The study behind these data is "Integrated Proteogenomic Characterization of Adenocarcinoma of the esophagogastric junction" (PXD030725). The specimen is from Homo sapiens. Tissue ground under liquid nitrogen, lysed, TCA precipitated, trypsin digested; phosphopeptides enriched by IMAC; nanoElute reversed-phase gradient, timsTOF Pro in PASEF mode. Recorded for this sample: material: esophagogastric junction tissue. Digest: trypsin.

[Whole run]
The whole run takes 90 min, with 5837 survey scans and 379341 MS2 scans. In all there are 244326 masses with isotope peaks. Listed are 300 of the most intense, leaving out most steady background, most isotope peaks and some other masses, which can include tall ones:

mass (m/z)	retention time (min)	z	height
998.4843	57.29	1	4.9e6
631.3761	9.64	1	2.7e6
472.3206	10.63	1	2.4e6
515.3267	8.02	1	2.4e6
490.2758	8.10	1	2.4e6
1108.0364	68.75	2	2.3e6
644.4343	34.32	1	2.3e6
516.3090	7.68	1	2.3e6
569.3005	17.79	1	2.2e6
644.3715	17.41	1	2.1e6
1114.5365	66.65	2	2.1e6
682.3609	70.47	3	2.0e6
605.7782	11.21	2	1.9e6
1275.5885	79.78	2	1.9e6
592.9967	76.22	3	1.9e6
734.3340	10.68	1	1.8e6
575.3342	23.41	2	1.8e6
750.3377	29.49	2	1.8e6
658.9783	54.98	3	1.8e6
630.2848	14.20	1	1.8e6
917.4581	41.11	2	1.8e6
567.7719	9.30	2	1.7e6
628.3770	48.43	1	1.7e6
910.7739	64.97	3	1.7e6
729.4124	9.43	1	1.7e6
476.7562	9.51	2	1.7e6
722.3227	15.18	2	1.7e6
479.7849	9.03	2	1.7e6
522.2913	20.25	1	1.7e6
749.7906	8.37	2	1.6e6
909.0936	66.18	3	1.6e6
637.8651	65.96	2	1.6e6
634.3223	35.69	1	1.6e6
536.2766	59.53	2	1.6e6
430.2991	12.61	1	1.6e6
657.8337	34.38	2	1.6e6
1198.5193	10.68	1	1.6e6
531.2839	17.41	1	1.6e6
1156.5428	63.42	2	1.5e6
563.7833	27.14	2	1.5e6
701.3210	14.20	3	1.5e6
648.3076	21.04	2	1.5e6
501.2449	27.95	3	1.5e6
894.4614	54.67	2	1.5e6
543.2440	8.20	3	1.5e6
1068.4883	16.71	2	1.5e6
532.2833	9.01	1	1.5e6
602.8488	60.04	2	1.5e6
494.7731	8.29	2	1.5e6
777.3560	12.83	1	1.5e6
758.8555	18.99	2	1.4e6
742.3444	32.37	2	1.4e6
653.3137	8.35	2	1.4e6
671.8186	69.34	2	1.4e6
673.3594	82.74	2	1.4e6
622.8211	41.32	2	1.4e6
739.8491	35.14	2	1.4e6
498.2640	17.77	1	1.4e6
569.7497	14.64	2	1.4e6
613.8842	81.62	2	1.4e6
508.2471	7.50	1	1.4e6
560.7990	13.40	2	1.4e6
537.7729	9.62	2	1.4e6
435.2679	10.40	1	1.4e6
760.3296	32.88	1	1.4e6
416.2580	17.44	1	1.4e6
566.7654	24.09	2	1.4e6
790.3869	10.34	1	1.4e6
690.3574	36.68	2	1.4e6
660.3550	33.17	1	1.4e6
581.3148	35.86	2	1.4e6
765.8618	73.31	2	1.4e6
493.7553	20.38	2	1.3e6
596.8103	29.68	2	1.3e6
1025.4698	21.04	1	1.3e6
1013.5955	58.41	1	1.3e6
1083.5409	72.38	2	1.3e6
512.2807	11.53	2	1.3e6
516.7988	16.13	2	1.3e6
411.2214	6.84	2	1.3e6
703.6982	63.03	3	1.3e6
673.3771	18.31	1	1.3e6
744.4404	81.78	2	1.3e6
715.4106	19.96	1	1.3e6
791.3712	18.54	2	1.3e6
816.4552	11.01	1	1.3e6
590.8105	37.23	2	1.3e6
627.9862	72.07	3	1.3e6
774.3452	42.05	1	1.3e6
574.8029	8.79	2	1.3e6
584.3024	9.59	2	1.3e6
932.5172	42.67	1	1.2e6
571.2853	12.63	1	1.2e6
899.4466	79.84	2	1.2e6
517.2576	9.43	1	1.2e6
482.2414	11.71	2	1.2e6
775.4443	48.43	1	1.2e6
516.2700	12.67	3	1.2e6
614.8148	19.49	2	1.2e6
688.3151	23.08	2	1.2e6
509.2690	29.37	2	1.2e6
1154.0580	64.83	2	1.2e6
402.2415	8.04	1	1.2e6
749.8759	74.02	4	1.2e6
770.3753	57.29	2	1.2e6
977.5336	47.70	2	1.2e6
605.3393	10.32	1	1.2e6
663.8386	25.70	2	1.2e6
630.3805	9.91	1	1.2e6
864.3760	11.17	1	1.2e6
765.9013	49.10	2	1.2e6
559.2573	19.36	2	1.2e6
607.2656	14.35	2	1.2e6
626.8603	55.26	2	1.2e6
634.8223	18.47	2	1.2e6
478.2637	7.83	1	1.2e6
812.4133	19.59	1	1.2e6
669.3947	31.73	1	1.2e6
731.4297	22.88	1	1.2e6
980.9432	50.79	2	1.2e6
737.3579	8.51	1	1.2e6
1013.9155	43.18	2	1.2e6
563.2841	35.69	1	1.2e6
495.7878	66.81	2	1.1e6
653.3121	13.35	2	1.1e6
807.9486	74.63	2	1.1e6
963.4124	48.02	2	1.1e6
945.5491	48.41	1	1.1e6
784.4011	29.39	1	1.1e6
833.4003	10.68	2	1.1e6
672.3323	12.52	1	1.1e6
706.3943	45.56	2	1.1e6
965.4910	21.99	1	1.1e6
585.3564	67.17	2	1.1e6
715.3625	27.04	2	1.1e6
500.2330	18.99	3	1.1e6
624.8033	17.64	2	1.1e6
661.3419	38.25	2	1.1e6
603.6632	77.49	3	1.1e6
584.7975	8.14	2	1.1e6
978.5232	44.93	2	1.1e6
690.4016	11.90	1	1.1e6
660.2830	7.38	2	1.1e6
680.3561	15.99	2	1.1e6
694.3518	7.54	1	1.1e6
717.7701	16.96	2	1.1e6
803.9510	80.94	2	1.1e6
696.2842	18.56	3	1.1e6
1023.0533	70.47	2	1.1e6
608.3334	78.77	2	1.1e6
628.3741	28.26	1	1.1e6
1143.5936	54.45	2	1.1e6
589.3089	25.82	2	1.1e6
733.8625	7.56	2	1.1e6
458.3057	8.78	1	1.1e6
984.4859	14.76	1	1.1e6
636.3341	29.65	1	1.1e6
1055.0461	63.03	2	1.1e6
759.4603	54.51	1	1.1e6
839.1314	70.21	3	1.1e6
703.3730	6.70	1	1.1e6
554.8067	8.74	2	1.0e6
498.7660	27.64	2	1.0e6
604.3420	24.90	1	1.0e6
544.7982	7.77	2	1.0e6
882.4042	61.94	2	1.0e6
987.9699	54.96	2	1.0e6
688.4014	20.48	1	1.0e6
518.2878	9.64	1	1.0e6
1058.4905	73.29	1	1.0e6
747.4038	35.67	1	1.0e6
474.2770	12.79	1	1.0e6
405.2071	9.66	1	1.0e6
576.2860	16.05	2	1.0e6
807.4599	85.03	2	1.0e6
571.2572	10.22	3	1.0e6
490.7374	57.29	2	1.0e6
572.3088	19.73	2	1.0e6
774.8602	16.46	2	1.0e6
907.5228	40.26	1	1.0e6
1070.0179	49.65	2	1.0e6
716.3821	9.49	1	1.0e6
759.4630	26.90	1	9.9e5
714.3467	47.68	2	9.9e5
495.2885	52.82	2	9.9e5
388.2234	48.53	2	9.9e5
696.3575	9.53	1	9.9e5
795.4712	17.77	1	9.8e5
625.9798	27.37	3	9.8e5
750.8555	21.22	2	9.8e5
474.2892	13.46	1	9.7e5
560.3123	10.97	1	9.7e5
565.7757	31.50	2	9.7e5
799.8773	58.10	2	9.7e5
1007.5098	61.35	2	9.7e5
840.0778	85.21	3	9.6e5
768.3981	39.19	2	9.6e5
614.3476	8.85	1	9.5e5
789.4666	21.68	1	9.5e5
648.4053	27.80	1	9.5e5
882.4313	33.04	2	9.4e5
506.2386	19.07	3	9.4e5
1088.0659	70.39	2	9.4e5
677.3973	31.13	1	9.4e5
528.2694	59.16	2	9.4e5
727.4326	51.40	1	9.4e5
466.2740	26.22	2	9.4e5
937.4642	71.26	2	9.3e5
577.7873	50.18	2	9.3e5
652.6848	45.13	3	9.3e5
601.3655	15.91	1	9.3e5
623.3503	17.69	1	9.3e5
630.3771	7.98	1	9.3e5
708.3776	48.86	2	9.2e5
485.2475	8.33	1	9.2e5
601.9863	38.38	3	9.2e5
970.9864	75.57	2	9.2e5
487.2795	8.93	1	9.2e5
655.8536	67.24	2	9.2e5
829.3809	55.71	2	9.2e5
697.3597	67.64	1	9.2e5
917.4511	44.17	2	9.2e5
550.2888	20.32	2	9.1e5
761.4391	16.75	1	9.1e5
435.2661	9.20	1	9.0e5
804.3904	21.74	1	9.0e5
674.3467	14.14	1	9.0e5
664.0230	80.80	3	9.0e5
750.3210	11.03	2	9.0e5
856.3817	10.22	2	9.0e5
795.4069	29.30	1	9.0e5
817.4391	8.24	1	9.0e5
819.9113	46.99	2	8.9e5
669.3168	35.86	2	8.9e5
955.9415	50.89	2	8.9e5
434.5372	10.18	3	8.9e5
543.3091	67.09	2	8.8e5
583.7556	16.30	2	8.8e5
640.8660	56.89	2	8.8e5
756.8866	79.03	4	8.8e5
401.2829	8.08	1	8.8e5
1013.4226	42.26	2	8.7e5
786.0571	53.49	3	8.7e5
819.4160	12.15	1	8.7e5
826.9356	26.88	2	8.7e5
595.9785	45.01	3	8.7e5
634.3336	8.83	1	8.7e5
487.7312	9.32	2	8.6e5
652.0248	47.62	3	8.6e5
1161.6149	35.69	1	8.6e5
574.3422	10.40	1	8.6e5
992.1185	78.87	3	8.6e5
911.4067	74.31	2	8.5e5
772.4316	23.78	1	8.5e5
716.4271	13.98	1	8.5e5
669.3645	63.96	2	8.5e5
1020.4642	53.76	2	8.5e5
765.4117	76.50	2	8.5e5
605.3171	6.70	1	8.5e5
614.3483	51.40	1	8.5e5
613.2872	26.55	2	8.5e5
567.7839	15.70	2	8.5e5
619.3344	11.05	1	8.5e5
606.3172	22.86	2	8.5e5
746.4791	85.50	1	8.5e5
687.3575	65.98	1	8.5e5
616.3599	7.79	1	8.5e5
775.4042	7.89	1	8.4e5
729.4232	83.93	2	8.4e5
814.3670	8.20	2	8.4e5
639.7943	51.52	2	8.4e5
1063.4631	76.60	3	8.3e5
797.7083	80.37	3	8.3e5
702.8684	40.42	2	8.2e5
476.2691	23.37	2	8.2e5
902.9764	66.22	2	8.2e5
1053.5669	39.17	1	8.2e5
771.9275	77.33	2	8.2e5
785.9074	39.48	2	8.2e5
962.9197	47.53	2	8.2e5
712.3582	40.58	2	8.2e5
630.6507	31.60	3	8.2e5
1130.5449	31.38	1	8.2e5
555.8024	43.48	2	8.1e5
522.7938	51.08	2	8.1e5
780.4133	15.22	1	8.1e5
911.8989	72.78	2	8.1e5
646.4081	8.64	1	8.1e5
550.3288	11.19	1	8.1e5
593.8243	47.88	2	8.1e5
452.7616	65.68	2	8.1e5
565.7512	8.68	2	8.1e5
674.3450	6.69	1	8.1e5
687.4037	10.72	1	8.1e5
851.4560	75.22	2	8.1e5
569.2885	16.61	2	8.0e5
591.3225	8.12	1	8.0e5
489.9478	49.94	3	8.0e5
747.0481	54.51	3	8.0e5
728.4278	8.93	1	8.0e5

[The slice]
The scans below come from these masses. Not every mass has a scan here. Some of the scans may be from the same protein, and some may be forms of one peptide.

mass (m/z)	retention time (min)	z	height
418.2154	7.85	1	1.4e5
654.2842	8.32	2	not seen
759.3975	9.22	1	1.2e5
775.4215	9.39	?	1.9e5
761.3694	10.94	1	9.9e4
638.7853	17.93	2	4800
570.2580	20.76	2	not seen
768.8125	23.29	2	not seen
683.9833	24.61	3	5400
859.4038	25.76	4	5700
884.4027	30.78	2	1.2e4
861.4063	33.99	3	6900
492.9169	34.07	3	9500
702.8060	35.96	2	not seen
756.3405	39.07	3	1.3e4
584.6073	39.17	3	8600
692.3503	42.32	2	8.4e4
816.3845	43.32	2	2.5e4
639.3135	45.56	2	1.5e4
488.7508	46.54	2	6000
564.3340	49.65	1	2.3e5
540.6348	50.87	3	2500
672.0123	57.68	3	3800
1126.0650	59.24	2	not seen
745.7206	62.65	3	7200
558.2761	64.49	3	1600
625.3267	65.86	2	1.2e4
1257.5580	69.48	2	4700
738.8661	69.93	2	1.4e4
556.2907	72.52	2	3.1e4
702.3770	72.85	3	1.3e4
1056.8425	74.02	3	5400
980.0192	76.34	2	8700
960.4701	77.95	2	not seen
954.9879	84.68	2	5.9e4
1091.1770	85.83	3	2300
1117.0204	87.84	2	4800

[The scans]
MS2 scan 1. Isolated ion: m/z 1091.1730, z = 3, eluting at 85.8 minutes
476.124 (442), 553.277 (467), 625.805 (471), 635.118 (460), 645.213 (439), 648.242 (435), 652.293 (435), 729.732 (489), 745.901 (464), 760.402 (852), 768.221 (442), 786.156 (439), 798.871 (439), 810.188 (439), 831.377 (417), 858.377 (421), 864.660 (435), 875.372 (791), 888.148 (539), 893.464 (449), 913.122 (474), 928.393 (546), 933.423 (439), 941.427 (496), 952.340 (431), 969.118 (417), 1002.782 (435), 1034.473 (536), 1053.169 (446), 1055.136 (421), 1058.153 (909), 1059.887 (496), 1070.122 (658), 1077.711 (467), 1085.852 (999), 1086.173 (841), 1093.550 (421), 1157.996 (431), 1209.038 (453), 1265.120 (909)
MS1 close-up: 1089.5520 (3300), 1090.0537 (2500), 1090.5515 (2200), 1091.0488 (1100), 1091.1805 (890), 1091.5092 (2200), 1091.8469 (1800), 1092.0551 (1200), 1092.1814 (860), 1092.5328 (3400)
Ion assignments: 893.464 = y15++; 1034.473 = y27+++; 1058.153 = y28+++; 933.423 = b17++
Peptide: VADEDDVDNEEAALLHEEATMTIEELLTR 0.60

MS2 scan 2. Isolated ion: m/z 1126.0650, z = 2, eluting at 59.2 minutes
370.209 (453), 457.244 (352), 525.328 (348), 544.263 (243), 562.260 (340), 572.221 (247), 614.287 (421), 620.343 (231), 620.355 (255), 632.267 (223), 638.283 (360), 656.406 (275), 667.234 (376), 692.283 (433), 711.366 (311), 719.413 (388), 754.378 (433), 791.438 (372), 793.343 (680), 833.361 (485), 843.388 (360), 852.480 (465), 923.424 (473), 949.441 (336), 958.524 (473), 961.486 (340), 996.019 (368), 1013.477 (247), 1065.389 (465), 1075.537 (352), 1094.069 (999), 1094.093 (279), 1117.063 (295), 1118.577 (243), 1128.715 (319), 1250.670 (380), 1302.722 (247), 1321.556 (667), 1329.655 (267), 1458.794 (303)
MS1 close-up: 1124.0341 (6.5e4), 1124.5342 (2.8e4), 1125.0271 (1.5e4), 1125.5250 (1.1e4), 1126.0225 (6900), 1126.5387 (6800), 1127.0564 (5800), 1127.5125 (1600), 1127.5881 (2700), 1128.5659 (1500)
Ion assignments: 370.209 = y3+; 620.355 = y5+; 719.413 = y6+; 1302.722 = y12+; 1458.794 = y14+; 996.019 = y20++; 562.260 = b5+; 793.343 = b8+; 949.441 = b10+; 1117.063 = p-H2O++
Peptide: M[Oxidation]IAETSSGGVAANDVIVHITLH 0.80

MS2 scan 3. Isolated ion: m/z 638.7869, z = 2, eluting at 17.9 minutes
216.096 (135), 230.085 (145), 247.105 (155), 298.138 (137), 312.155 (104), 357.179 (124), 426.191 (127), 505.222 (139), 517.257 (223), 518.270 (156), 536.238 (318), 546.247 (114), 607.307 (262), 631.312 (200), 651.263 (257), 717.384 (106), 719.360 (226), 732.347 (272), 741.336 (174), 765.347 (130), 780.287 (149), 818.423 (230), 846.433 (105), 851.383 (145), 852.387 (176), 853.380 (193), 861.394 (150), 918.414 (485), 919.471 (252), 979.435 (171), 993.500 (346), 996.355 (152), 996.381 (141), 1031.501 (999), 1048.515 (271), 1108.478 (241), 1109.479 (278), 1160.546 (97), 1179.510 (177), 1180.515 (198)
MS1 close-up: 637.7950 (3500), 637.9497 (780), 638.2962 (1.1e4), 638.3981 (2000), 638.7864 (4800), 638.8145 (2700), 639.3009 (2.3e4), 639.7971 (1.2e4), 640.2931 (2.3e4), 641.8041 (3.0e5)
Ion assignments: 536.238 = y4+; 651.263 = y5+; 851.383 = y7+; 979.435 = y8+; 1108.478 = y9+; 1179.510 = y10+; 298.138 = b3+; 426.191 = b4+; 741.336 = b7+; 1109.479 = y9+ isotope; 1180.515 = y10+ isotope
Peptide: PAEQSLDMEEK 0.99

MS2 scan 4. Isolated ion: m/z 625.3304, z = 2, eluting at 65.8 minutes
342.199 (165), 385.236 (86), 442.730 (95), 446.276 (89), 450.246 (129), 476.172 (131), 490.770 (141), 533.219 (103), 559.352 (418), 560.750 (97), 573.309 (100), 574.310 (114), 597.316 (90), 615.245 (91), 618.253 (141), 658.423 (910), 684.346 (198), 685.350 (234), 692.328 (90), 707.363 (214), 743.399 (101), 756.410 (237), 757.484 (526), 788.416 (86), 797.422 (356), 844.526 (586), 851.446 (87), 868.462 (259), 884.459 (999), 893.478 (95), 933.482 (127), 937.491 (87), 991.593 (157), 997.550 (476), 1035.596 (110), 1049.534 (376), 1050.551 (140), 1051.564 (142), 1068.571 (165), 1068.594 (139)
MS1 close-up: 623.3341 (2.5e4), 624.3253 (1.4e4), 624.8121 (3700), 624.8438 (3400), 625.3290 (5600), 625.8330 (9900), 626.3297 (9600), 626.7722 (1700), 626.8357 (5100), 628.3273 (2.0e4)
Ion assignments: 1049.534 = y9+; 756.410 = b7+; 884.459 = b8+; 442.730 = b8++; 997.550 = b9+; 1068.594 = b10+; 573.309 = y10-NH3++; 490.770 = b9-NH3++; 1051.564 = b10-NH3+; 450.246 = internal-HAQL
Peptide: SLSLFHAQLAY 0.98

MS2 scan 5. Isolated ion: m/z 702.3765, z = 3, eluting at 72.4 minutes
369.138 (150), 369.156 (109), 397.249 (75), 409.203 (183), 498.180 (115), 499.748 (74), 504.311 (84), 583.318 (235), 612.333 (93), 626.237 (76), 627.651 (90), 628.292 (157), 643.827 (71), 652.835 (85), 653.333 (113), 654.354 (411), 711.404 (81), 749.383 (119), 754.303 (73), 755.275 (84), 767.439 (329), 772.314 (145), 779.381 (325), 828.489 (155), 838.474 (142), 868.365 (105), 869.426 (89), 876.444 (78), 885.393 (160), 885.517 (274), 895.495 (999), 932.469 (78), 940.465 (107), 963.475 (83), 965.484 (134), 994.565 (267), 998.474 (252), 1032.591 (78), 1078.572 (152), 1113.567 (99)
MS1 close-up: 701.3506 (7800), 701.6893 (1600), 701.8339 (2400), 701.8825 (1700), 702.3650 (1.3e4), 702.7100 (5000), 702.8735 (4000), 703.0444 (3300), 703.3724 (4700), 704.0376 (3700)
Ion assignments: 397.249 = y3+; 583.318 = y5+; 654.354 = y6+; 767.439 = y7+; 838.474 = y8+; 895.495 = y9+; 994.565 = y10+; 612.333 = b5+; 869.426 = b7+; 998.474 = b8+
Peptide: LIQEQEQELVGALAADLHK 0.99

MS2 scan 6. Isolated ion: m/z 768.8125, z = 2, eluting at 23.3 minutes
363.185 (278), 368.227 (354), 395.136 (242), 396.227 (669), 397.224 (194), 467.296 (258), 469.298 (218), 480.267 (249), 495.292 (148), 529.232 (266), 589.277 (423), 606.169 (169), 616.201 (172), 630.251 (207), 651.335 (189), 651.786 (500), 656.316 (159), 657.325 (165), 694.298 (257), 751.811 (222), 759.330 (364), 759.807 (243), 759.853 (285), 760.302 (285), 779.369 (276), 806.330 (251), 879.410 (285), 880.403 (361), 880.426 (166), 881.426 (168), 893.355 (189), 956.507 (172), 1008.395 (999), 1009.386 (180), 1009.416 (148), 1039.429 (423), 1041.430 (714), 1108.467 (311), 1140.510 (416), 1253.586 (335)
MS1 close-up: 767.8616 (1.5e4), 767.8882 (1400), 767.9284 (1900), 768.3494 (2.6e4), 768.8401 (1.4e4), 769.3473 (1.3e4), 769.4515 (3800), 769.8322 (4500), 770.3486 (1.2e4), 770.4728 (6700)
Ion assignments: 363.185 = y3+; 589.277 = y5+; 806.330 = y7+; 893.355 = y8+; 1008.395 = y9+; 529.232 = b4+; 759.807 = p-H2O++; 760.302 = p-NH3++
Peptide: QDWVDSGC[Carbamidomethyl]PEESK 0.90

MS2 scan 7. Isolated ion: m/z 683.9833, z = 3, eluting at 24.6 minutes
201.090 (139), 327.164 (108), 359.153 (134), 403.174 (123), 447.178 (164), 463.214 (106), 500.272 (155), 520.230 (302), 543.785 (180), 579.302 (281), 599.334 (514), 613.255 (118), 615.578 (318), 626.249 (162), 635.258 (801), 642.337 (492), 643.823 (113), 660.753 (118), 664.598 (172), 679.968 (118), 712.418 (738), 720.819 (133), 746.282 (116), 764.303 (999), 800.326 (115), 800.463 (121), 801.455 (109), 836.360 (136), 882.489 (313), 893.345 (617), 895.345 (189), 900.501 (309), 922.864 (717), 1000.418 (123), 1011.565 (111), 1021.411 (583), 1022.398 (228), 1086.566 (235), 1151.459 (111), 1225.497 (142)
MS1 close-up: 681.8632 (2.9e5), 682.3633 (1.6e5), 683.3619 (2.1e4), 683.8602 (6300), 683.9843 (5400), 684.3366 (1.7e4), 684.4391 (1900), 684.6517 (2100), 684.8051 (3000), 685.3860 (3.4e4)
Ion assignments: 463.214 = y4+; 520.230 = y5+; 635.258 = y6+; 764.303 = y7+; 893.345 = y8+; 447.178 = y8++; 1021.411 = y10+; 626.249 = y12++; 500.272 = b4+; 599.334 = b5+; 712.418 = b6+; 900.501 = b8+; 1086.566 = b10+; 543.785 = b10++; 579.302 = b11++; 643.823 = b12++; 746.282 = y7-H2O+; 660.753 = y13-H2O++; 882.489 = b8-H2O+; 359.153 = internal-TEGA
Peptide: KLEEVLSTEGAEEN[Deamidated]GNSDK 0.99

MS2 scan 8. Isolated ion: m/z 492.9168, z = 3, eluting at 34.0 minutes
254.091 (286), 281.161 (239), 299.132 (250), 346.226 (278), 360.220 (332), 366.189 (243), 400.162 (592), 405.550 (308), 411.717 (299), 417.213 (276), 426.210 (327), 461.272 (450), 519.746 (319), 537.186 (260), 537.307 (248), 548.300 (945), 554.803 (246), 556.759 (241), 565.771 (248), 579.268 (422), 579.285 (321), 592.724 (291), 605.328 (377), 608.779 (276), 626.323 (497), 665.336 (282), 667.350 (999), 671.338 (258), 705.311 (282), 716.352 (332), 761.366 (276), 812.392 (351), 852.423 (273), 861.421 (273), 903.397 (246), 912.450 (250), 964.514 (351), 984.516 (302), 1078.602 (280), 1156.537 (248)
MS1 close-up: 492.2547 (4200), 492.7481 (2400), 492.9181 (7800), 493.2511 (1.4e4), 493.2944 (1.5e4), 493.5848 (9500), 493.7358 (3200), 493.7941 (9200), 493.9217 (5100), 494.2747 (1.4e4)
Ion assignments: 360.220 = y4+; 461.272 = y5+; 548.300 = y6+; 605.328 = y7+; 426.210 = y9++; 964.514 = y10+; 405.550 = y12+++; 665.336 = y13++; 400.162 = b3+; 626.323 = b5+; 671.338 = y8-NH3+; 417.213 = y9-H2O++; 1156.537 = b11-H2O+
Peptide: FDHILYT[Dehydrated]GSTGVGK 0.90

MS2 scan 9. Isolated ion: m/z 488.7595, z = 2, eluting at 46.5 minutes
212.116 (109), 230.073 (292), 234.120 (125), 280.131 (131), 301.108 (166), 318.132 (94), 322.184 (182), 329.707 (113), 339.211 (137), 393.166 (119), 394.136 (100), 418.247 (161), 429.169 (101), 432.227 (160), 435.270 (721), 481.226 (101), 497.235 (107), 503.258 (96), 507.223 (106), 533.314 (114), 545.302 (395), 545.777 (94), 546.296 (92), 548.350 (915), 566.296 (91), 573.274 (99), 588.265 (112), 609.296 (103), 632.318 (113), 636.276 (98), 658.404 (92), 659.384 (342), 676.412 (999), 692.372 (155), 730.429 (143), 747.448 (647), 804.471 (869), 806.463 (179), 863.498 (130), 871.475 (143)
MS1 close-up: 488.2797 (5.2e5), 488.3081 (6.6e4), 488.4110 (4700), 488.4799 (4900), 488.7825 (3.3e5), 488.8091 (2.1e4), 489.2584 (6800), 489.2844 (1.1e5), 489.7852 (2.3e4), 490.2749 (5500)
Ion assignments: no assignments
Peptide: unidentified

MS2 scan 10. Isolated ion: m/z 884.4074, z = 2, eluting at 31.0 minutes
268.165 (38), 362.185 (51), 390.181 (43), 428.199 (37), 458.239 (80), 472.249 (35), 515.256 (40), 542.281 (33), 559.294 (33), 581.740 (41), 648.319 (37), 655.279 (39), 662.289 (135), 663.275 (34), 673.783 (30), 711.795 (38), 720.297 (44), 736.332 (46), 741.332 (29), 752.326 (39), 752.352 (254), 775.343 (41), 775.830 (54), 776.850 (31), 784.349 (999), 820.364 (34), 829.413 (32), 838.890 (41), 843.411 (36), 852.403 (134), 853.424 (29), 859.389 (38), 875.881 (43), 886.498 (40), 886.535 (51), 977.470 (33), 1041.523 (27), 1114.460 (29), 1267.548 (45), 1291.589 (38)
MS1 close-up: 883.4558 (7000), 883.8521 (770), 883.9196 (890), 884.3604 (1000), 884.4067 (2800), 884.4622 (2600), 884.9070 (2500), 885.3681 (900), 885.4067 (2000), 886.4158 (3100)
Ion assignments: 648.319 = y6+; 662.289 = y14++; 784.349 = y16++; 559.294 = b6+; 829.413 = b9+; 752.352 = y16-CH4SO++; 775.343 = y16-H2O++; 775.830 = y16-NH3++; 852.403 = p-CH4SO++; 875.881 = p-NH3++; 458.239 = internal-PFGGV; 515.256 = internal-PFGGVG
Peptide: SLPFGGVGNSGM[Oxidation]GSYHGK 0.40

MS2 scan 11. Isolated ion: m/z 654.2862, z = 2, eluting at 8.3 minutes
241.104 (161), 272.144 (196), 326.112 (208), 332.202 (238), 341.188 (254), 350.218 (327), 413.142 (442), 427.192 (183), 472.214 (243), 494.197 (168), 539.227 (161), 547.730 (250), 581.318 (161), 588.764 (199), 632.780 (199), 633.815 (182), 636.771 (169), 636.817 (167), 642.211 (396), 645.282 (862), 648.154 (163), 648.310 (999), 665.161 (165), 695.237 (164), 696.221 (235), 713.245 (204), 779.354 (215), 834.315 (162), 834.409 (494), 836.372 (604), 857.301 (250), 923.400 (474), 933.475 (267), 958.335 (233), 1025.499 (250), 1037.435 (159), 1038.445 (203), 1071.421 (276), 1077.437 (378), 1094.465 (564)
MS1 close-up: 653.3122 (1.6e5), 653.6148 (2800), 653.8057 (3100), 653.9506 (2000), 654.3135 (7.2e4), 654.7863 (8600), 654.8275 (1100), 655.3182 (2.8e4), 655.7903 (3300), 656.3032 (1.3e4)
Ion assignments: 341.188 = y3+; 648.310 = y6+; 779.354 = y7+; 836.372 = y8+; 923.400 = y9+; 1037.435 = y10+; 1094.465 = y11+; 547.730 = y11++; 472.214 = b6+; 1077.437 = y11-NH3+; 539.227 = y11-NH3++; 588.764 = y12-NH3++; 645.282 = p-H2O++; 1038.445 = y10+ isotope
Peptide: GGVGNSGMGSYHGK 0.99

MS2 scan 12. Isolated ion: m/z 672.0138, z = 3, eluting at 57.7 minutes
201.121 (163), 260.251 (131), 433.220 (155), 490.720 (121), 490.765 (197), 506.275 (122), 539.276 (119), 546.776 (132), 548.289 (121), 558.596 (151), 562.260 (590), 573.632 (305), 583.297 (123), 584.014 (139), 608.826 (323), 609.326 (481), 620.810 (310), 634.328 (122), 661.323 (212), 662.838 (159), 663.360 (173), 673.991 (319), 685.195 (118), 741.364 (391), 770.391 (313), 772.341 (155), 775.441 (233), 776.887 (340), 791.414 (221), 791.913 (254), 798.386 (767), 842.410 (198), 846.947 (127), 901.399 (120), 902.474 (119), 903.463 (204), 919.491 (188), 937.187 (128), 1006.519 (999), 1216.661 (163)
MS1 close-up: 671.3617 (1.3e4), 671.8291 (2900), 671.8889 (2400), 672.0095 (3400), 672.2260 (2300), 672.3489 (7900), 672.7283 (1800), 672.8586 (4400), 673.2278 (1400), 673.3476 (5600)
Ion assignments: 775.441 = y7+; 919.491 = y9+; 1006.519 = y10+; 1216.661 = y12+; 608.826 = y12++; 791.414 = y15++; 573.632 = y16+++; 433.220 = b4+; 562.260 = b5+; 661.323 = b6+; 798.386 = b7+; 548.289 = b10++; 741.364 = b14++; 776.887 = b15++; 842.410 = b16++; 902.474 = y9-NH3+; 539.276 = b10-H2O++; 770.391 = a7+; 201.121 = internal-IS; 609.326 = y12++ isotope; 791.913 = y15++ isotope
Peptide: [Gln->pyro-Glu]-QALHEVHPISSGLEAMALK 0.99

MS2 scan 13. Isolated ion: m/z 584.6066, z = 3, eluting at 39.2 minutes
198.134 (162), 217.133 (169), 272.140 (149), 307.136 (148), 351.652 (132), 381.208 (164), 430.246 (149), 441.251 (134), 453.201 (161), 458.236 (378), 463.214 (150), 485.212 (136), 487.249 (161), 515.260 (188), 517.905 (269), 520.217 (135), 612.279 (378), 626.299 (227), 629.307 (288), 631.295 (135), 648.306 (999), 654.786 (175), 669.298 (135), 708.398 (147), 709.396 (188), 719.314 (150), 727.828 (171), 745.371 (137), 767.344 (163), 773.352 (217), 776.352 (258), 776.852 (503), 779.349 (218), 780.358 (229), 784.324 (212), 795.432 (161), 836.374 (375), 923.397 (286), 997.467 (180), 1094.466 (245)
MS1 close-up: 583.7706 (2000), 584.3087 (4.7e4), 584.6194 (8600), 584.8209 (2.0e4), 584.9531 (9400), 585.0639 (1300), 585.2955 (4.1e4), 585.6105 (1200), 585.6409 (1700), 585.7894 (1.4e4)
Against scan 11, the neutral mass is about 444.24 Da heavier. Shared peaks include that scan's y6+, y7+, y8+, y9+ and y11+.
Ion assignments: 648.306 = y6+; 779.349 = y7+; 836.374 = y8+; 923.397 = y9+; 1094.466 = y11+; 727.828 = y15++; 776.352 = y16++; 517.905 = y16+++; 453.201 = y9-H2O++; 719.314 = y15-NH3++; 767.344 = y16-H2O++; 458.236 = internal-PFGGV; 515.260 = internal-PFGGVG
Peptide: SLPFGGVGNSGMGSYHGK 0.90

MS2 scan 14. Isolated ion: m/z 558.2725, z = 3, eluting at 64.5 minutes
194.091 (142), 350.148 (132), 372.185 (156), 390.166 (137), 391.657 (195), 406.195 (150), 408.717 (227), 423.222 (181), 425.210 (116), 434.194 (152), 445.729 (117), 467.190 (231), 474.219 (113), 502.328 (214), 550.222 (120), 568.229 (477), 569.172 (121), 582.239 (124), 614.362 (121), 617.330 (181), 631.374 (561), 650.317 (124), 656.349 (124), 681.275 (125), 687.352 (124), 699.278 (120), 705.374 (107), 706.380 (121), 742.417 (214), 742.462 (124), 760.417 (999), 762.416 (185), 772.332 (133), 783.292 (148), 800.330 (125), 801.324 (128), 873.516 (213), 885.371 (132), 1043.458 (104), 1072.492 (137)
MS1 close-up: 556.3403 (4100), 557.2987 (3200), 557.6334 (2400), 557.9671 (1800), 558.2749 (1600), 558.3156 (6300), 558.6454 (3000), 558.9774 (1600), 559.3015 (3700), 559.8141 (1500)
Ion assignments: 502.328 = y4+; 631.374 = y5+; 760.417 = y6+; 873.516 = y7+; 467.190 = b4+; 568.229 = b5+; 699.278 = b6+; 350.148 = b6++; 800.330 = b7+; 614.362 = y5-NH3+; 742.417 = y6-H2O+; 550.222 = b5-H2O+; 681.275 = b6-H2O+; 391.657 = b7-H2O++; 772.332 = a7+
Peptide: HEEATMTIEELLTR 0.99

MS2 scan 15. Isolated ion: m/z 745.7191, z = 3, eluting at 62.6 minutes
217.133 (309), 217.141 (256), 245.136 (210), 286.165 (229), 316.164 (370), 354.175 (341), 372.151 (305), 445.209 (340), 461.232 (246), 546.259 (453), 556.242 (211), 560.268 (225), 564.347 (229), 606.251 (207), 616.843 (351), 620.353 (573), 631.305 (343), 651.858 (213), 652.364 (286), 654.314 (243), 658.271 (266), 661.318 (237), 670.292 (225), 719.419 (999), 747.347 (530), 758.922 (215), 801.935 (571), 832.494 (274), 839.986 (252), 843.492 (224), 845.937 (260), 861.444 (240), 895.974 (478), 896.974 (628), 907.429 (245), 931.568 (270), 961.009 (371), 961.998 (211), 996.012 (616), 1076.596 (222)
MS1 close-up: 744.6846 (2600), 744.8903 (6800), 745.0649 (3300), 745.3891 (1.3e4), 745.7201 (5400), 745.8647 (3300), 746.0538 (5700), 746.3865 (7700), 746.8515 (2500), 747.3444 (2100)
Ion assignments: 620.353 = y5+; 719.419 = y6+; 832.494 = y7+; 931.568 = y8+; 651.858 = y12++; 801.935 = y16++; 895.974 = y18++; 996.012 = y20++; 245.136 = b2+; 316.164 = b3+; 445.209 = b4+; 546.259 = b5+; 217.133 = a2+; 372.151 = internal-AAND; 652.364 = y12++ isotope
Peptide: MIAETSSGGVAANDVIVHITLH 0.90

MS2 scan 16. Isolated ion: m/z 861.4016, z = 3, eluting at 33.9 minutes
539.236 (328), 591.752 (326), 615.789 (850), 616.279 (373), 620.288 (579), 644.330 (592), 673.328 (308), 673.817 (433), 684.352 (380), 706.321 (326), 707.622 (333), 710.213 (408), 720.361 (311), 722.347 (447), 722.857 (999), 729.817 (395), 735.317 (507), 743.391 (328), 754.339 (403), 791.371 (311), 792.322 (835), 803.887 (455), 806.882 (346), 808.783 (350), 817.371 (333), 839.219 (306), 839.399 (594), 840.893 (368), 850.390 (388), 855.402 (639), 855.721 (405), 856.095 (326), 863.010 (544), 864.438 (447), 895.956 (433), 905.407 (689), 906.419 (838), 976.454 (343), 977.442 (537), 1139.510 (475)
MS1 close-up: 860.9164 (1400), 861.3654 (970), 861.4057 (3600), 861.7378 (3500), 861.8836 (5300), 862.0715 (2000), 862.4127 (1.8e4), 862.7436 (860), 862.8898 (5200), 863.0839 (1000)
Ion assignments: 620.288 = y5+; 735.317 = y6+; 792.322 = y7+; 905.407 = y8+; 976.454 = y9+; 1139.510 = y10+; 817.371 = y15++; 615.789 = b11++; 722.347 = b13++; 803.887 = b14++; 839.399 = b15++; 895.956 = b16++; 855.402 = p-H2O+++; 855.721 = p-NH3+++
Peptide: VNEHLQVEGHSNVYAIGDC[Carbamidomethyl]ADVR 0.90

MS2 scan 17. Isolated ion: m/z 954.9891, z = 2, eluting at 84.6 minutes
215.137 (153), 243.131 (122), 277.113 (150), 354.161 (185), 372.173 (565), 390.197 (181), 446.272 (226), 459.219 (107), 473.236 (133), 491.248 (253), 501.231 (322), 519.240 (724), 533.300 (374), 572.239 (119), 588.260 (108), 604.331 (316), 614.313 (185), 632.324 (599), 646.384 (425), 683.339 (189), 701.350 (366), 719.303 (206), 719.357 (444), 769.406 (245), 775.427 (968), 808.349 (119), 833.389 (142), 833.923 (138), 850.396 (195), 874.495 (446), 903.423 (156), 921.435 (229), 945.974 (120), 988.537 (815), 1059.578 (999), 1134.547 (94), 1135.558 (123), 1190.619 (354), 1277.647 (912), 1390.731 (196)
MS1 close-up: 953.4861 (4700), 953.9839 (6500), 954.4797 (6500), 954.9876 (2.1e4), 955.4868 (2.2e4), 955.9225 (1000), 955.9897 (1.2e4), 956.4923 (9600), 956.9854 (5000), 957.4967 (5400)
Ion assignments: 446.272 = y4+; 533.300 = y5+; 646.384 = y6+; 775.427 = y7+; 874.495 = y8+; 988.537 = y9+; 1059.578 = y10+; 1190.619 = y11+; 1277.647 = y12+; 1390.731 = y13+; 769.406 = y14++; 833.923 = y15++; 243.131 = b2+; 372.173 = b3+; 519.240 = b4+; 632.324 = b5+; 719.357 = b6+; 850.396 = b7+; 921.435 = b8+; 1134.547 = b10+; 354.161 = b3-H2O+; 501.231 = b4-H2O+; 614.313 = b5-H2O+; 701.350 = b6-H2O+; 903.423 = b8-H2O+; 215.137 = a2+; 491.248 = a4+; 604.331 = a5+; 945.974 = p-H2O++; 1135.558 = b10+ isotope
Peptide: ELEFLSMANVELSSLAR 0.99

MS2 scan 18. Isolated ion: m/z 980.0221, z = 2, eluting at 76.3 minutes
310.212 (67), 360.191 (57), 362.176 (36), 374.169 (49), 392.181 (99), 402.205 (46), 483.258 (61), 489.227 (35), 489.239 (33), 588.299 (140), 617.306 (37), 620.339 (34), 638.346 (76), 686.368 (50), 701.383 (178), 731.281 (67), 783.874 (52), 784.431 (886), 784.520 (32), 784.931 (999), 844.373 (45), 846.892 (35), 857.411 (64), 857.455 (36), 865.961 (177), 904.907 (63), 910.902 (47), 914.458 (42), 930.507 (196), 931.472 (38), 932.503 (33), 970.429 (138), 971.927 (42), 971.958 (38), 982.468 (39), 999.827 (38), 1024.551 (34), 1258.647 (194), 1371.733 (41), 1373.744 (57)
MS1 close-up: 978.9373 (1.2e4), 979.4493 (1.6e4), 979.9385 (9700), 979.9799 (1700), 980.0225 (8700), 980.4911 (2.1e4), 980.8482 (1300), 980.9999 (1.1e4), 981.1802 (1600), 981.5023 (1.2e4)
Ion assignments: 930.507 = y8+; 1258.647 = y12+; 1371.733 = y13+; 686.368 = y13++; 784.431 = y15++; 865.961 = y16++; 392.181 = b3+; 588.299 = b5+; 701.383 = b6+; 857.455 = y16-NH3++; 374.169 = b3-H2O+; 310.212 = internal-PVI; 360.191 = internal-YPV; 784.931 = y15++ isotope
Peptide: DLYPVIN[Deamidated]GGVPETTELLK 0.85

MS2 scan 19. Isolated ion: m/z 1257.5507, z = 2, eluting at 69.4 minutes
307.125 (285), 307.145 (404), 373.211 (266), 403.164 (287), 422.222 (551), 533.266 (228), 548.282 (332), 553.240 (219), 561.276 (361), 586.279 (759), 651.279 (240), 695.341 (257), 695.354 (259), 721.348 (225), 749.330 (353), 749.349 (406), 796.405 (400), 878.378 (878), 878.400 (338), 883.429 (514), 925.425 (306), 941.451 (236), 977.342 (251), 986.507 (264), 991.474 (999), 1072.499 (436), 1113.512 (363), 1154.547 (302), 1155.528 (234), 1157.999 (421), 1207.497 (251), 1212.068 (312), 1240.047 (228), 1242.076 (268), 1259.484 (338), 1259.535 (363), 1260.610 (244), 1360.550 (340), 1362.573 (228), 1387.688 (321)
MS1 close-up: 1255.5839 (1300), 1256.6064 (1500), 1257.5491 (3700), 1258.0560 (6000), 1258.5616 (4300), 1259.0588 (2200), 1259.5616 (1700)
Ion assignments: 307.145 = y2+; 548.282 = y4+; 695.354 = y5+; 796.405 = y6+; 883.429 = y7+; 1360.550 = y11+; 586.279 = b5+; 749.349 = b6+; 878.400 = b7+; 991.474 = b8+; 1154.547 = b9+; 721.348 = a6+
Peptide: VTQEQYELYC[Carbamidomethyl]EMGSTFQLC[Carbamidomethyl]K 0.99

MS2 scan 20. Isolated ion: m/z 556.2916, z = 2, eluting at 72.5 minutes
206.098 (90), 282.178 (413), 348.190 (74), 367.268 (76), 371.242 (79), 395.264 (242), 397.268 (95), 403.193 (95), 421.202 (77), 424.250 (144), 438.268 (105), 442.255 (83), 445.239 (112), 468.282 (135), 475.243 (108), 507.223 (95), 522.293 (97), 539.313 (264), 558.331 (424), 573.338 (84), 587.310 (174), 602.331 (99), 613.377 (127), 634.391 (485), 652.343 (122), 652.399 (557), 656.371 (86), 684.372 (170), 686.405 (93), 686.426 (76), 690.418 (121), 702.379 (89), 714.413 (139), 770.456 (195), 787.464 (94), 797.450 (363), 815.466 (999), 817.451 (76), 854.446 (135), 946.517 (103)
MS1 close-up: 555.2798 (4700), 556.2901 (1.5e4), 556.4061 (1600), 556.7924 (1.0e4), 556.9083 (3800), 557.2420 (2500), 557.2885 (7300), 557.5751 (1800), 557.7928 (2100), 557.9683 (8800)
Ion assignments: 854.446 = y7+; 468.282 = b4+; 539.313 = b5+; 652.399 = b6+; 815.466 = b7+; 946.517 = b8+; 522.293 = b5-NH3+; 634.391 = b6-H2O+; 797.450 = b7-H2O+; 282.178 = internal-PLA; 348.190 = internal-ALY; 395.264 = internal-PLAL; 558.331 = internal-PLALY
Peptide: EKPLALYMF 0.99

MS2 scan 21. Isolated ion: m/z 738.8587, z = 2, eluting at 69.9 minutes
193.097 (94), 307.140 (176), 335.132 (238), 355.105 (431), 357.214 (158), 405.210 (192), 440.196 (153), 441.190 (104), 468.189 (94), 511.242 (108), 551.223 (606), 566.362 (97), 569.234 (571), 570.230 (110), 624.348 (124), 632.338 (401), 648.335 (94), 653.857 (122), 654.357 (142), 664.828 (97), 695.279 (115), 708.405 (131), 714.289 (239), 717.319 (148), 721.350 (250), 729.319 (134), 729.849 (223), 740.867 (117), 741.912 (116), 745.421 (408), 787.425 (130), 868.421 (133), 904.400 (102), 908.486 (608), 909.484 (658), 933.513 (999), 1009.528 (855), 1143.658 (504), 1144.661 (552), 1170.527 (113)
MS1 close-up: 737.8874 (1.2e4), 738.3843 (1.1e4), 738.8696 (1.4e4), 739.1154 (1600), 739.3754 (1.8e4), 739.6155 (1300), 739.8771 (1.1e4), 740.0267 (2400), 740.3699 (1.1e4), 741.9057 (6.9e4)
Ion assignments: 405.210 = y4+; 632.338 = y6+; 745.421 = y7+; 908.486 = y8+; 1009.528 = y9+; 355.105 = b3+; 468.189 = b4+; 569.234 = b5+; 551.223 = b5-H2O+; 714.289 = b6-H2O+; 440.196 = a4+; 729.849 = p-H2O++; 909.484 = y8+ isotope
Peptide: C[Carbamidomethyl]PN[Ammonia-loss]LTYLNLSGNK 0.75

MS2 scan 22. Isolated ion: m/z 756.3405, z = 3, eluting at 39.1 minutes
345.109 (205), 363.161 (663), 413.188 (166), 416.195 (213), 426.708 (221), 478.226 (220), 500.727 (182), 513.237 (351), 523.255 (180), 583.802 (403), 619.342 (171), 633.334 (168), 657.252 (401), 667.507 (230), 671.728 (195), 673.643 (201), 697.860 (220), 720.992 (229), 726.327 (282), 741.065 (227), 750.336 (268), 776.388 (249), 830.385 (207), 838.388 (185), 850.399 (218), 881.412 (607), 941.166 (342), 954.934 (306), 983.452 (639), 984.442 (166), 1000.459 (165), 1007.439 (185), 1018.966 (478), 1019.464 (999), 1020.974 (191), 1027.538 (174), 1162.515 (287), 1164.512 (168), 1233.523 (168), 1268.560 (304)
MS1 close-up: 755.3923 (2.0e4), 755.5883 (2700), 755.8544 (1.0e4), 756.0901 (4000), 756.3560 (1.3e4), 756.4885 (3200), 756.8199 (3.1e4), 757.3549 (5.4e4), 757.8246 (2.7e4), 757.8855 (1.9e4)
Ion assignments: 513.237 = y4+; 413.188 = y7++; 1162.515 = y10+; 881.412 = y16++; 954.934 = y17++; 983.452 = y18++; 1018.966 = y19++; 1268.560 = b12+; 750.336 = p-H2O+++; 1019.464 = y19++ isotope
Peptide: TEAGFSGIQDVYSSTPNHDNK 0.90

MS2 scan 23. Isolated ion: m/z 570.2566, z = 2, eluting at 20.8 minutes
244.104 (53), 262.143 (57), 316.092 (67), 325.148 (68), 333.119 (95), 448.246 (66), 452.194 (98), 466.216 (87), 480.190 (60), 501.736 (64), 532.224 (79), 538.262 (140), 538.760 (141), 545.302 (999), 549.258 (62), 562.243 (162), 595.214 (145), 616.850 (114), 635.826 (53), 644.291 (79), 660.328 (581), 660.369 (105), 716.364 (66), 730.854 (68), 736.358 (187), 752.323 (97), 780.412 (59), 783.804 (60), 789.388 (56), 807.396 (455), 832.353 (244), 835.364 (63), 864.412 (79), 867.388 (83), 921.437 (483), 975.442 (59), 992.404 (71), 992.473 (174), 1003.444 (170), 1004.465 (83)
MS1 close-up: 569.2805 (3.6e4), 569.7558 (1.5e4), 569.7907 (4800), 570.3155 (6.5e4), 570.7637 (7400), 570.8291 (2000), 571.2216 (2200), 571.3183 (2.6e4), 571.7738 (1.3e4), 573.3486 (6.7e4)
Ion assignments: 448.246 = y4+; 545.302 = y5+; 660.328 = y6+; 807.396 = y7+; 921.437 = y8+; 992.473 = y9+; 333.119 = b3+; 480.190 = b4+; 595.214 = b5+; 789.388 = y7-H2O+; 975.442 = y9-NH3+; 316.092 = b3-NH3+; 452.194 = a4+; 538.262 = p-CH4SO++; 538.760 = p-CH4SO++ isotope
Peptide: M[Oxidation]ANFDPSVSR 0.99

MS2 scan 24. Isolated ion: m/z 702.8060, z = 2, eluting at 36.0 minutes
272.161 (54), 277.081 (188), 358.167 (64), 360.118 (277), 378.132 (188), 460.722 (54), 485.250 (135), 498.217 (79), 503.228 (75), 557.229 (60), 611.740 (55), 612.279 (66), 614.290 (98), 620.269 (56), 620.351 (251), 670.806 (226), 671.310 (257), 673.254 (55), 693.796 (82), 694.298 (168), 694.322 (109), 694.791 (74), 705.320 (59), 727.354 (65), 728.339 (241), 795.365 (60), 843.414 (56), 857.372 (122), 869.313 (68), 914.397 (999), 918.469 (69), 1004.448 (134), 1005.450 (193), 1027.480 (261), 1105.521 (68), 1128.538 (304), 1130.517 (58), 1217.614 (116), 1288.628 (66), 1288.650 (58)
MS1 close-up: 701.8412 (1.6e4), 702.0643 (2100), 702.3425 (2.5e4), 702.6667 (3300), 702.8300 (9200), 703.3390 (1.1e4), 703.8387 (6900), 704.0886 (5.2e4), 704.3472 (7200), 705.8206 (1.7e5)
Ion assignments: 485.250 = y3+; 614.290 = y4+; 728.339 = y5+; 857.372 = y6+; 914.397 = y7+; 1027.480 = y8+; 1128.538 = y9+; 277.081 = b2+; 378.132 = b3+; 360.118 = b3-H2O+; 670.806 = p-CH4SO++; 693.796 = p-H2O++; 694.298 = p-NH3++; 272.161 = internal-TLG; 671.310 = p-CH4SO++ isotope
Peptide: M[Oxidation]ETLGENEYFR 0.99

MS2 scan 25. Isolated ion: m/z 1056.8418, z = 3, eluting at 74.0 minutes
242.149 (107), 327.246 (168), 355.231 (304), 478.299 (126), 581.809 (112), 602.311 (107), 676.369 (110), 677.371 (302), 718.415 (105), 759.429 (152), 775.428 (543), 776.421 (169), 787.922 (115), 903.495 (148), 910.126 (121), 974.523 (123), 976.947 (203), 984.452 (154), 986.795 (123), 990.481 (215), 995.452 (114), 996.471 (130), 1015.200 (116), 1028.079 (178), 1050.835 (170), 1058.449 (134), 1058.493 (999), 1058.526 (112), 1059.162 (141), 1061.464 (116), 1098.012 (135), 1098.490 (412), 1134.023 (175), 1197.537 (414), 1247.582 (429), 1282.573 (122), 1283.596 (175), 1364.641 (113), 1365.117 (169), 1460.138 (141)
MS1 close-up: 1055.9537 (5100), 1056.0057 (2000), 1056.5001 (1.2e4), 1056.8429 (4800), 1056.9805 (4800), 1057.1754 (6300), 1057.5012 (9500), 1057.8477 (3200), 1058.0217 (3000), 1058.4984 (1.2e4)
Ion assignments: 976.947 = y17++; 1098.012 = y19++; 1197.537 = y21++; 355.231 = b4+; 676.369 = b7+; 775.428 = b8+; 903.495 = b9+; 974.523 = b10+; 1283.596 = b24++; 1058.493 = b20-NH3++; 1050.835 = p-H2O+++
Peptide: ALLGSYAVQAELGDYDAEEHVGNYVSELR 0.30

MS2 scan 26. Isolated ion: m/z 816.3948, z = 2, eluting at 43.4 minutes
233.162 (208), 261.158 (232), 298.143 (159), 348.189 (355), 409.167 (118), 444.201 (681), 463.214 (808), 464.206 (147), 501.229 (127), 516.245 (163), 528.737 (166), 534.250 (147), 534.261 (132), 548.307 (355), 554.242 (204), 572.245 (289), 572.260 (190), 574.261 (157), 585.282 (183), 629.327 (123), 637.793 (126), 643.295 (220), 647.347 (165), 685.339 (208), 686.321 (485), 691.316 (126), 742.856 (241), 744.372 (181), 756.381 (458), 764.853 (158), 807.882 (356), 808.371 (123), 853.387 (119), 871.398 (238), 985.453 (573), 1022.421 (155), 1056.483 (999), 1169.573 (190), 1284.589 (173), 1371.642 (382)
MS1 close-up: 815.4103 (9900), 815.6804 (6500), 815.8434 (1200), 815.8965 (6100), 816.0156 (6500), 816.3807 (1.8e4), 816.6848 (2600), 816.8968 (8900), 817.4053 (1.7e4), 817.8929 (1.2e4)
Ion assignments: 444.201 = y3+; 572.260 = y4+; 685.339 = y5+; 756.381 = y6+; 871.398 = y7+; 985.453 = y8+; 1056.483 = y9+; 528.737 = y9++; 1169.573 = y10+; 585.282 = y10++; 1284.589 = y11+; 1371.642 = y12+; 686.321 = y12++; 742.856 = y13++; 261.158 = b2+; 348.189 = b3+; 463.214 = b4+; 647.347 = b6+; 853.387 = y7-H2O+; 629.327 = b6-H2O+; 233.162 = a2+; 807.882 = p-NH3++
Peptide: FISDIANDALQHC[Carbamidomethyl]K 0.99

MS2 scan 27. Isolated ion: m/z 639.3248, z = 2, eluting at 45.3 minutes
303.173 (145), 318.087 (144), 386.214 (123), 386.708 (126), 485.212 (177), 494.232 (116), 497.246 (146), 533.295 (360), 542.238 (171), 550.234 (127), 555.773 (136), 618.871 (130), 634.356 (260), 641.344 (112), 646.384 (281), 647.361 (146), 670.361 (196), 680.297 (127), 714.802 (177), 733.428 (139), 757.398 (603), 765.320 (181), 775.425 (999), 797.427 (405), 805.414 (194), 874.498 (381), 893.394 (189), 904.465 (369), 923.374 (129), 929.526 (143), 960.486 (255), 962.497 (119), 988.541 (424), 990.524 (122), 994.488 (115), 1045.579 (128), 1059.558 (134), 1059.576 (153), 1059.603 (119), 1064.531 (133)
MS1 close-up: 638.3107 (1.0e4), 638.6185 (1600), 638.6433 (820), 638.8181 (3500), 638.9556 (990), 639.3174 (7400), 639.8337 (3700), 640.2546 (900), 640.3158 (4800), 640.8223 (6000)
Against scan 17, this peptide measures about 631.33 Da lighter. Shared peaks include scan 17's y5+, y6+, y7+, y8+, y9+ and y10+.
Ion assignments: 533.295 = y5+; 646.384 = y6+; 775.425 = y7+; 874.498 = y8+; 988.541 = y9+; 1059.576 = y10+; 485.212 = b5-H2O+
Peptide: SMANVELSSLAR 0.99

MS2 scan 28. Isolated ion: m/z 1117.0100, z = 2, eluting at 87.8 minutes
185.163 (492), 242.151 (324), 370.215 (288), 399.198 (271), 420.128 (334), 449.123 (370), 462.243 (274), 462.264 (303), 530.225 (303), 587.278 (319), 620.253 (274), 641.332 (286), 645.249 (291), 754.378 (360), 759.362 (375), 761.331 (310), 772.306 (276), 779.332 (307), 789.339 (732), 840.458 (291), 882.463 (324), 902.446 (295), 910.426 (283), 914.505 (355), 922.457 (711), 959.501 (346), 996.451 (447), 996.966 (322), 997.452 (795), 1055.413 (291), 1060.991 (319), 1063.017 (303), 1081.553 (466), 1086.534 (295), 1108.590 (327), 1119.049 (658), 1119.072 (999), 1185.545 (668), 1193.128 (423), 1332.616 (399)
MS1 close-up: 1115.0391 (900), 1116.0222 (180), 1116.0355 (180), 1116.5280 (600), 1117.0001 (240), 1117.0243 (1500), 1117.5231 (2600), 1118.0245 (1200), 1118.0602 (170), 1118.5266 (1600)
Ion assignments: 462.264 = y4+; 922.457 = y8+; 996.451 = y16++; 242.151 = b2+; 370.215 = b3+; 789.339 = b6+; 772.306 = b6-NH3+
Peptide: LQQC[Carbamidomethyl]C[Carbamidomethyl]VIFDFMDTLSDLK 0.90

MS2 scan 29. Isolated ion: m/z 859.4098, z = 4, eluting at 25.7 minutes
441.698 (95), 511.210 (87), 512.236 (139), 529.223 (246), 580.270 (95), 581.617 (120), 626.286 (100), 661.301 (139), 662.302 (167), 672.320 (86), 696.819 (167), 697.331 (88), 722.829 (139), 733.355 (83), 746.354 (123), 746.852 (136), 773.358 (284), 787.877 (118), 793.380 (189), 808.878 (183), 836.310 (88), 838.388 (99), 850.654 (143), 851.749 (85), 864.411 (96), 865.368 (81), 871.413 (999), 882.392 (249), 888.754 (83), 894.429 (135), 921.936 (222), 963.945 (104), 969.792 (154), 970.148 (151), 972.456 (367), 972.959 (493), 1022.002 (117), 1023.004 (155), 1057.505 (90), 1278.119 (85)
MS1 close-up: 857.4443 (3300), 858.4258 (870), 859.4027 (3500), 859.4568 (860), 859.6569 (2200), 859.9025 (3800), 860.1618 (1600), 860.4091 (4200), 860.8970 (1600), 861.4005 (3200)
Ion assignments: 662.302 = y6+; 722.829 = y14++; 773.358 = y15++; 871.413 = y17++; 921.936 = y18++; 972.456 = y19++; 1022.002 = y20++; 1057.505 = y21++; 851.749 = y26+++; 894.429 = y27+++; 529.223 = b5+; 626.286 = b6+; 882.392 = b8+; 963.945 = y19-NH3++; 511.210 = b5-H2O+; 865.368 = b8-NH3+; 580.270 = internal-PQQPE; 972.959 = y19++ isotope
Peptide: AQEEAPQQPEAAAAVTTPVTPAGHGHPEANSNEK 0.90

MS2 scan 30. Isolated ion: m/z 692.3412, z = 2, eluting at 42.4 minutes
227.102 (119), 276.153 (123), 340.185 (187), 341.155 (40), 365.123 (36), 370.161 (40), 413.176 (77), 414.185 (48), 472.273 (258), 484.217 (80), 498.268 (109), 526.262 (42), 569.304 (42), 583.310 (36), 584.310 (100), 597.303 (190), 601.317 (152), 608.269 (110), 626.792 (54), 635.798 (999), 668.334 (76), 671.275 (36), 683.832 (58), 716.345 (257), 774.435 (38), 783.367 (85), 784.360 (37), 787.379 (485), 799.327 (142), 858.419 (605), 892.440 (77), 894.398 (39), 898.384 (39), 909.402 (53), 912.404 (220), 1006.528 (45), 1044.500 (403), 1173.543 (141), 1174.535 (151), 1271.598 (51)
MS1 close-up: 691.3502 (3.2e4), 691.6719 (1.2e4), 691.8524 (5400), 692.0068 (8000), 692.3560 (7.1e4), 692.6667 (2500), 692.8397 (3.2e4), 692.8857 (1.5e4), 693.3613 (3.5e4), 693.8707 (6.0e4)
Ion assignments: 276.153 = y2+; 472.273 = y4+; 601.317 = y5+; 716.345 = y6+; 787.379 = y7+; 858.419 = y8+; 1044.500 = y9+; 1173.543 = y10+; 635.798 = y11++; 340.185 = b3+; 526.262 = b4+; 597.303 = b5+; 668.334 = b6+; 783.367 = b7+; 912.404 = b8+; 583.310 = y5-H2O+; 626.792 = y11-H2O++; 894.398 = b8-H2O+; 498.268 = a4+; 569.304 = a5+; 683.832 = p-NH3++; 227.102 = internal-PE; 484.217 = internal-PEWA
Peptide: LPEWAADEPVEK 0.99

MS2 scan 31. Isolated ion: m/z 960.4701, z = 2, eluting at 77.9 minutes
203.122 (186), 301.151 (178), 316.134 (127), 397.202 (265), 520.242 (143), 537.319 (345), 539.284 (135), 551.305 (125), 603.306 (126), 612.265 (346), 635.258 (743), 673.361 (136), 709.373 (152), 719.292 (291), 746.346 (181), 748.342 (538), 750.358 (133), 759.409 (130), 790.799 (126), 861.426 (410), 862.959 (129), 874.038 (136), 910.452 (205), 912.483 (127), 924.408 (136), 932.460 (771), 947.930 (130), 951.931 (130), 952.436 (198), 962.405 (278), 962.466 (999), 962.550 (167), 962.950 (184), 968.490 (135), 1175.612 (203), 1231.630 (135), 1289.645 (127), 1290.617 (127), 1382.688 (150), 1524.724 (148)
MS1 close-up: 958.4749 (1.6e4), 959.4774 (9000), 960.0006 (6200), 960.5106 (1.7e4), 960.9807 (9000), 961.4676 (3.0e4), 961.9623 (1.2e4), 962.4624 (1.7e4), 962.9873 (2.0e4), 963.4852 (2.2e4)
Ion assignments: 635.258 = y6+; 748.342 = y7+; 861.426 = y8+; 932.460 = y9+; 746.346 = b7+; 1382.688 = b13-H2O+
Peptide: ESTSLLDELALIN[Deamidated]NGSDK 0.15 or ESTSLLDELALINN[Deamidated]GSDK 0.10
These differ only in where the modification sits.

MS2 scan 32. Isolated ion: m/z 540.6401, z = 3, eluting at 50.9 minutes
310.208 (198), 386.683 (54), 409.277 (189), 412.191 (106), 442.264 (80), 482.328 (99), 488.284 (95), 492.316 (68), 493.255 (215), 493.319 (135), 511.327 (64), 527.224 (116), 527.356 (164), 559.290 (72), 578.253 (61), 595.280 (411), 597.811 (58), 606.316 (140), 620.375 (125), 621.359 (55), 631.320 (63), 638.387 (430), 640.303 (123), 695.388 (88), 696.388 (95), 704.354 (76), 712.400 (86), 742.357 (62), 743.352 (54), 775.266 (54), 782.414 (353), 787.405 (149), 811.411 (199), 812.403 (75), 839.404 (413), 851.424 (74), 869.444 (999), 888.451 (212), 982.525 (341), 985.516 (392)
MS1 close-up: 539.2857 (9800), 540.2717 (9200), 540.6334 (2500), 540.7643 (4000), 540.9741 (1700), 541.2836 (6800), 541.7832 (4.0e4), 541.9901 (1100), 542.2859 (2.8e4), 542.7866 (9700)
Ion assignments: 695.388 = y6+; 782.414 = y7+; 869.444 = y8+; 982.525 = y9+; 606.316 = y11++; 712.400 = y13++; 310.208 = b3+; 409.277 = b4+; 638.387 = b6+; 851.424 = y8-H2O+; 597.811 = y11-NH3++; 492.316 = b5-H2O+; 620.375 = b6-H2O+; 621.359 = b6-NH3+; 442.264 = internal-LVTQ
Peptide: PVLVTQISSTNHPVK 0.99

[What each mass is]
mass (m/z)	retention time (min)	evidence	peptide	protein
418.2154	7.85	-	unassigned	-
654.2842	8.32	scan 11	GGVGNSGMGSYHGK	ALDH3A1
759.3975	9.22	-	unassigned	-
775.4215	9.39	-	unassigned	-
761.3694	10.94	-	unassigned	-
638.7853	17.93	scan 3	PAEQSLDMEEK	EPB41L1
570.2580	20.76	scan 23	M[Oxidation]ANFDPSVSR	PLXDC2
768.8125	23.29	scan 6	QDWVDSGC[Carbamidomethyl]PEESK	PLXDC2
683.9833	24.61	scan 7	KLEEVLSTEGAEEN[Deamidated]GNSDK	PPM1G
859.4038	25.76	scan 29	AQEEAPQQPEAAAAVTTPVTPAGHGHPEANSNEK	EPB41L1
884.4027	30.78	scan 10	SLPFGGVGNSGM[Oxidation]GSYHGK (only a guess)	ALDH3A1, if the peptide is right
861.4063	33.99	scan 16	VNEHLQVEGHSNVYAIGDC[Carbamidomethyl]ADVR	AIFM2
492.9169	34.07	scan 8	FDHILYT[Dehydrated]GSTGVGK	ALDH3A1
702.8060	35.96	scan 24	M[Oxidation]ETLGENEYFR	CBL
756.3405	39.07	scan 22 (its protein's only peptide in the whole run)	TEAGFSGIQDVYSSTPNHDNK	MAN1C1 (rests on one peptide)
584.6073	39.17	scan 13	SLPFGGVGNSGMGSYHGK	ALDH3A1
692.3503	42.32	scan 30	LPEWAADEPVEK	ALDH3A1
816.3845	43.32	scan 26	FISDIANDALQHC[Carbamidomethyl]K	TAF10
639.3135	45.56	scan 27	SMANVELSSLAR	ANP32E
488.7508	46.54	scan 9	unassigned	-
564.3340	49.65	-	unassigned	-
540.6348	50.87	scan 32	PVLVTQISSTNHPVK	PLXDC2
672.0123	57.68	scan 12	[Gln->pyro-Glu]-QALHEVHPISSGLEAMALK	CBL
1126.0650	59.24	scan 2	M[Oxidation]IAETSSGGVAANDVIVHITLH (uncertain)	ALDH3A1, if the peptide is right
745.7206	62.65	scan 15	MIAETSSGGVAANDVIVHITLH	ALDH3A1
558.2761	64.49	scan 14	HEEATMTIEELLTR	PPM1G
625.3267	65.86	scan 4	SLSLFHAQLAY	PPP2R5E
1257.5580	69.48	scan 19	VTQEQYELYC[Carbamidomethyl]EMGSTFQLC[Carbamidomethyl]K	CBL (or a close relative)
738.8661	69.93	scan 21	C[Carbamidomethyl]PN[Ammonia-loss]LTYLNLSGNK (uncertain)	ANP32E, if the peptide is right
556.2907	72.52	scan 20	EKPLALYMF	ALDH3A1
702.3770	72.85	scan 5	LIQEQEQELVGALAADLHK	ALDH3A1
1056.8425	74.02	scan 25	ALLGSYAVQAELGDYDAEEHVGNYVSELR (only a guess)	EPB41L1, if the peptide is right
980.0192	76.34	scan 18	DLYPVIN[Deamidated]GGVPETTELLK	ALDH3A1
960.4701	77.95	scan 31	ESTSLLDELALIN[Deamidated]NGSDK (only a guess)	SESTD1, if the peptide is right
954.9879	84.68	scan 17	ELEFLSMANVELSSLAR	ANP32E
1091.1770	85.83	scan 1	VADEDDVDNEEAALLHEEATMTIEELLTR (uncertain)	PPM1G, if the peptide is right
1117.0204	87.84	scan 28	LQQC[Carbamidomethyl]C[Carbamidomethyl]VIFDFMDTLSDLK	PPP2R5E

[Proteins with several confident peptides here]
- Scans 3 and 29: 2 peptides of Band 4.1-like protein 1 (EPB41L1, Q9H4G0). These scans cover residues 14-47 and 56-66 of its 881 residues. Scan 25 may belong here too.
- Scans 4 and 28: 2 peptides of Serine/threonine-protein phosphatase 2A 56 kDa regulatory subunit epsilon isoform (PPP2R5E, Q16537). These scans cover residues 67-84 and 276-286 of its 467 residues.
- Scans 5, 8, 11, 13, 15, 18, 20 and 30: 8 peptides of Aldehyde dehydrogenase, dimeric NADP-preferring (ALDH3A1, P30838). These scans cover residues 36-54, 78-89, 161-178, 181-194, 359-367 and 377-416 of its 453 residues. Scans 2 and 10 may belong here too.
- Scans 6, 23 and 32: 3 peptides of Plexin domain-containing protein 2 (PLXDC2, Q6UX71). These scans cover residues 203-212, 263-277 and 364-376 of its 529 residues.
- Scans 7 and 14: 2 peptides of Protein phosphatase 1G (PPM1G, O15355). These scans cover residues 146-159 and 521-539 of its 546 residues. Scan 1 may belong here too.
- Scans 12, 19 and 24: 3 peptides of E3 ubiquitin-protein ligase CBL (CBL, P22681). These scans cover residues 106-116, 207-225 and 363-382 of its 906 residues. 1 of the peptides could also come from a close relative.
- Scans 17 and 27: 2 peptides of Acidic leucine-rich nuclear phosphoprotein 32 family member E (ANP32E, Q9BTT0). These scans cover residues 43-59 of its 268 residues. Scan 21 may belong here too.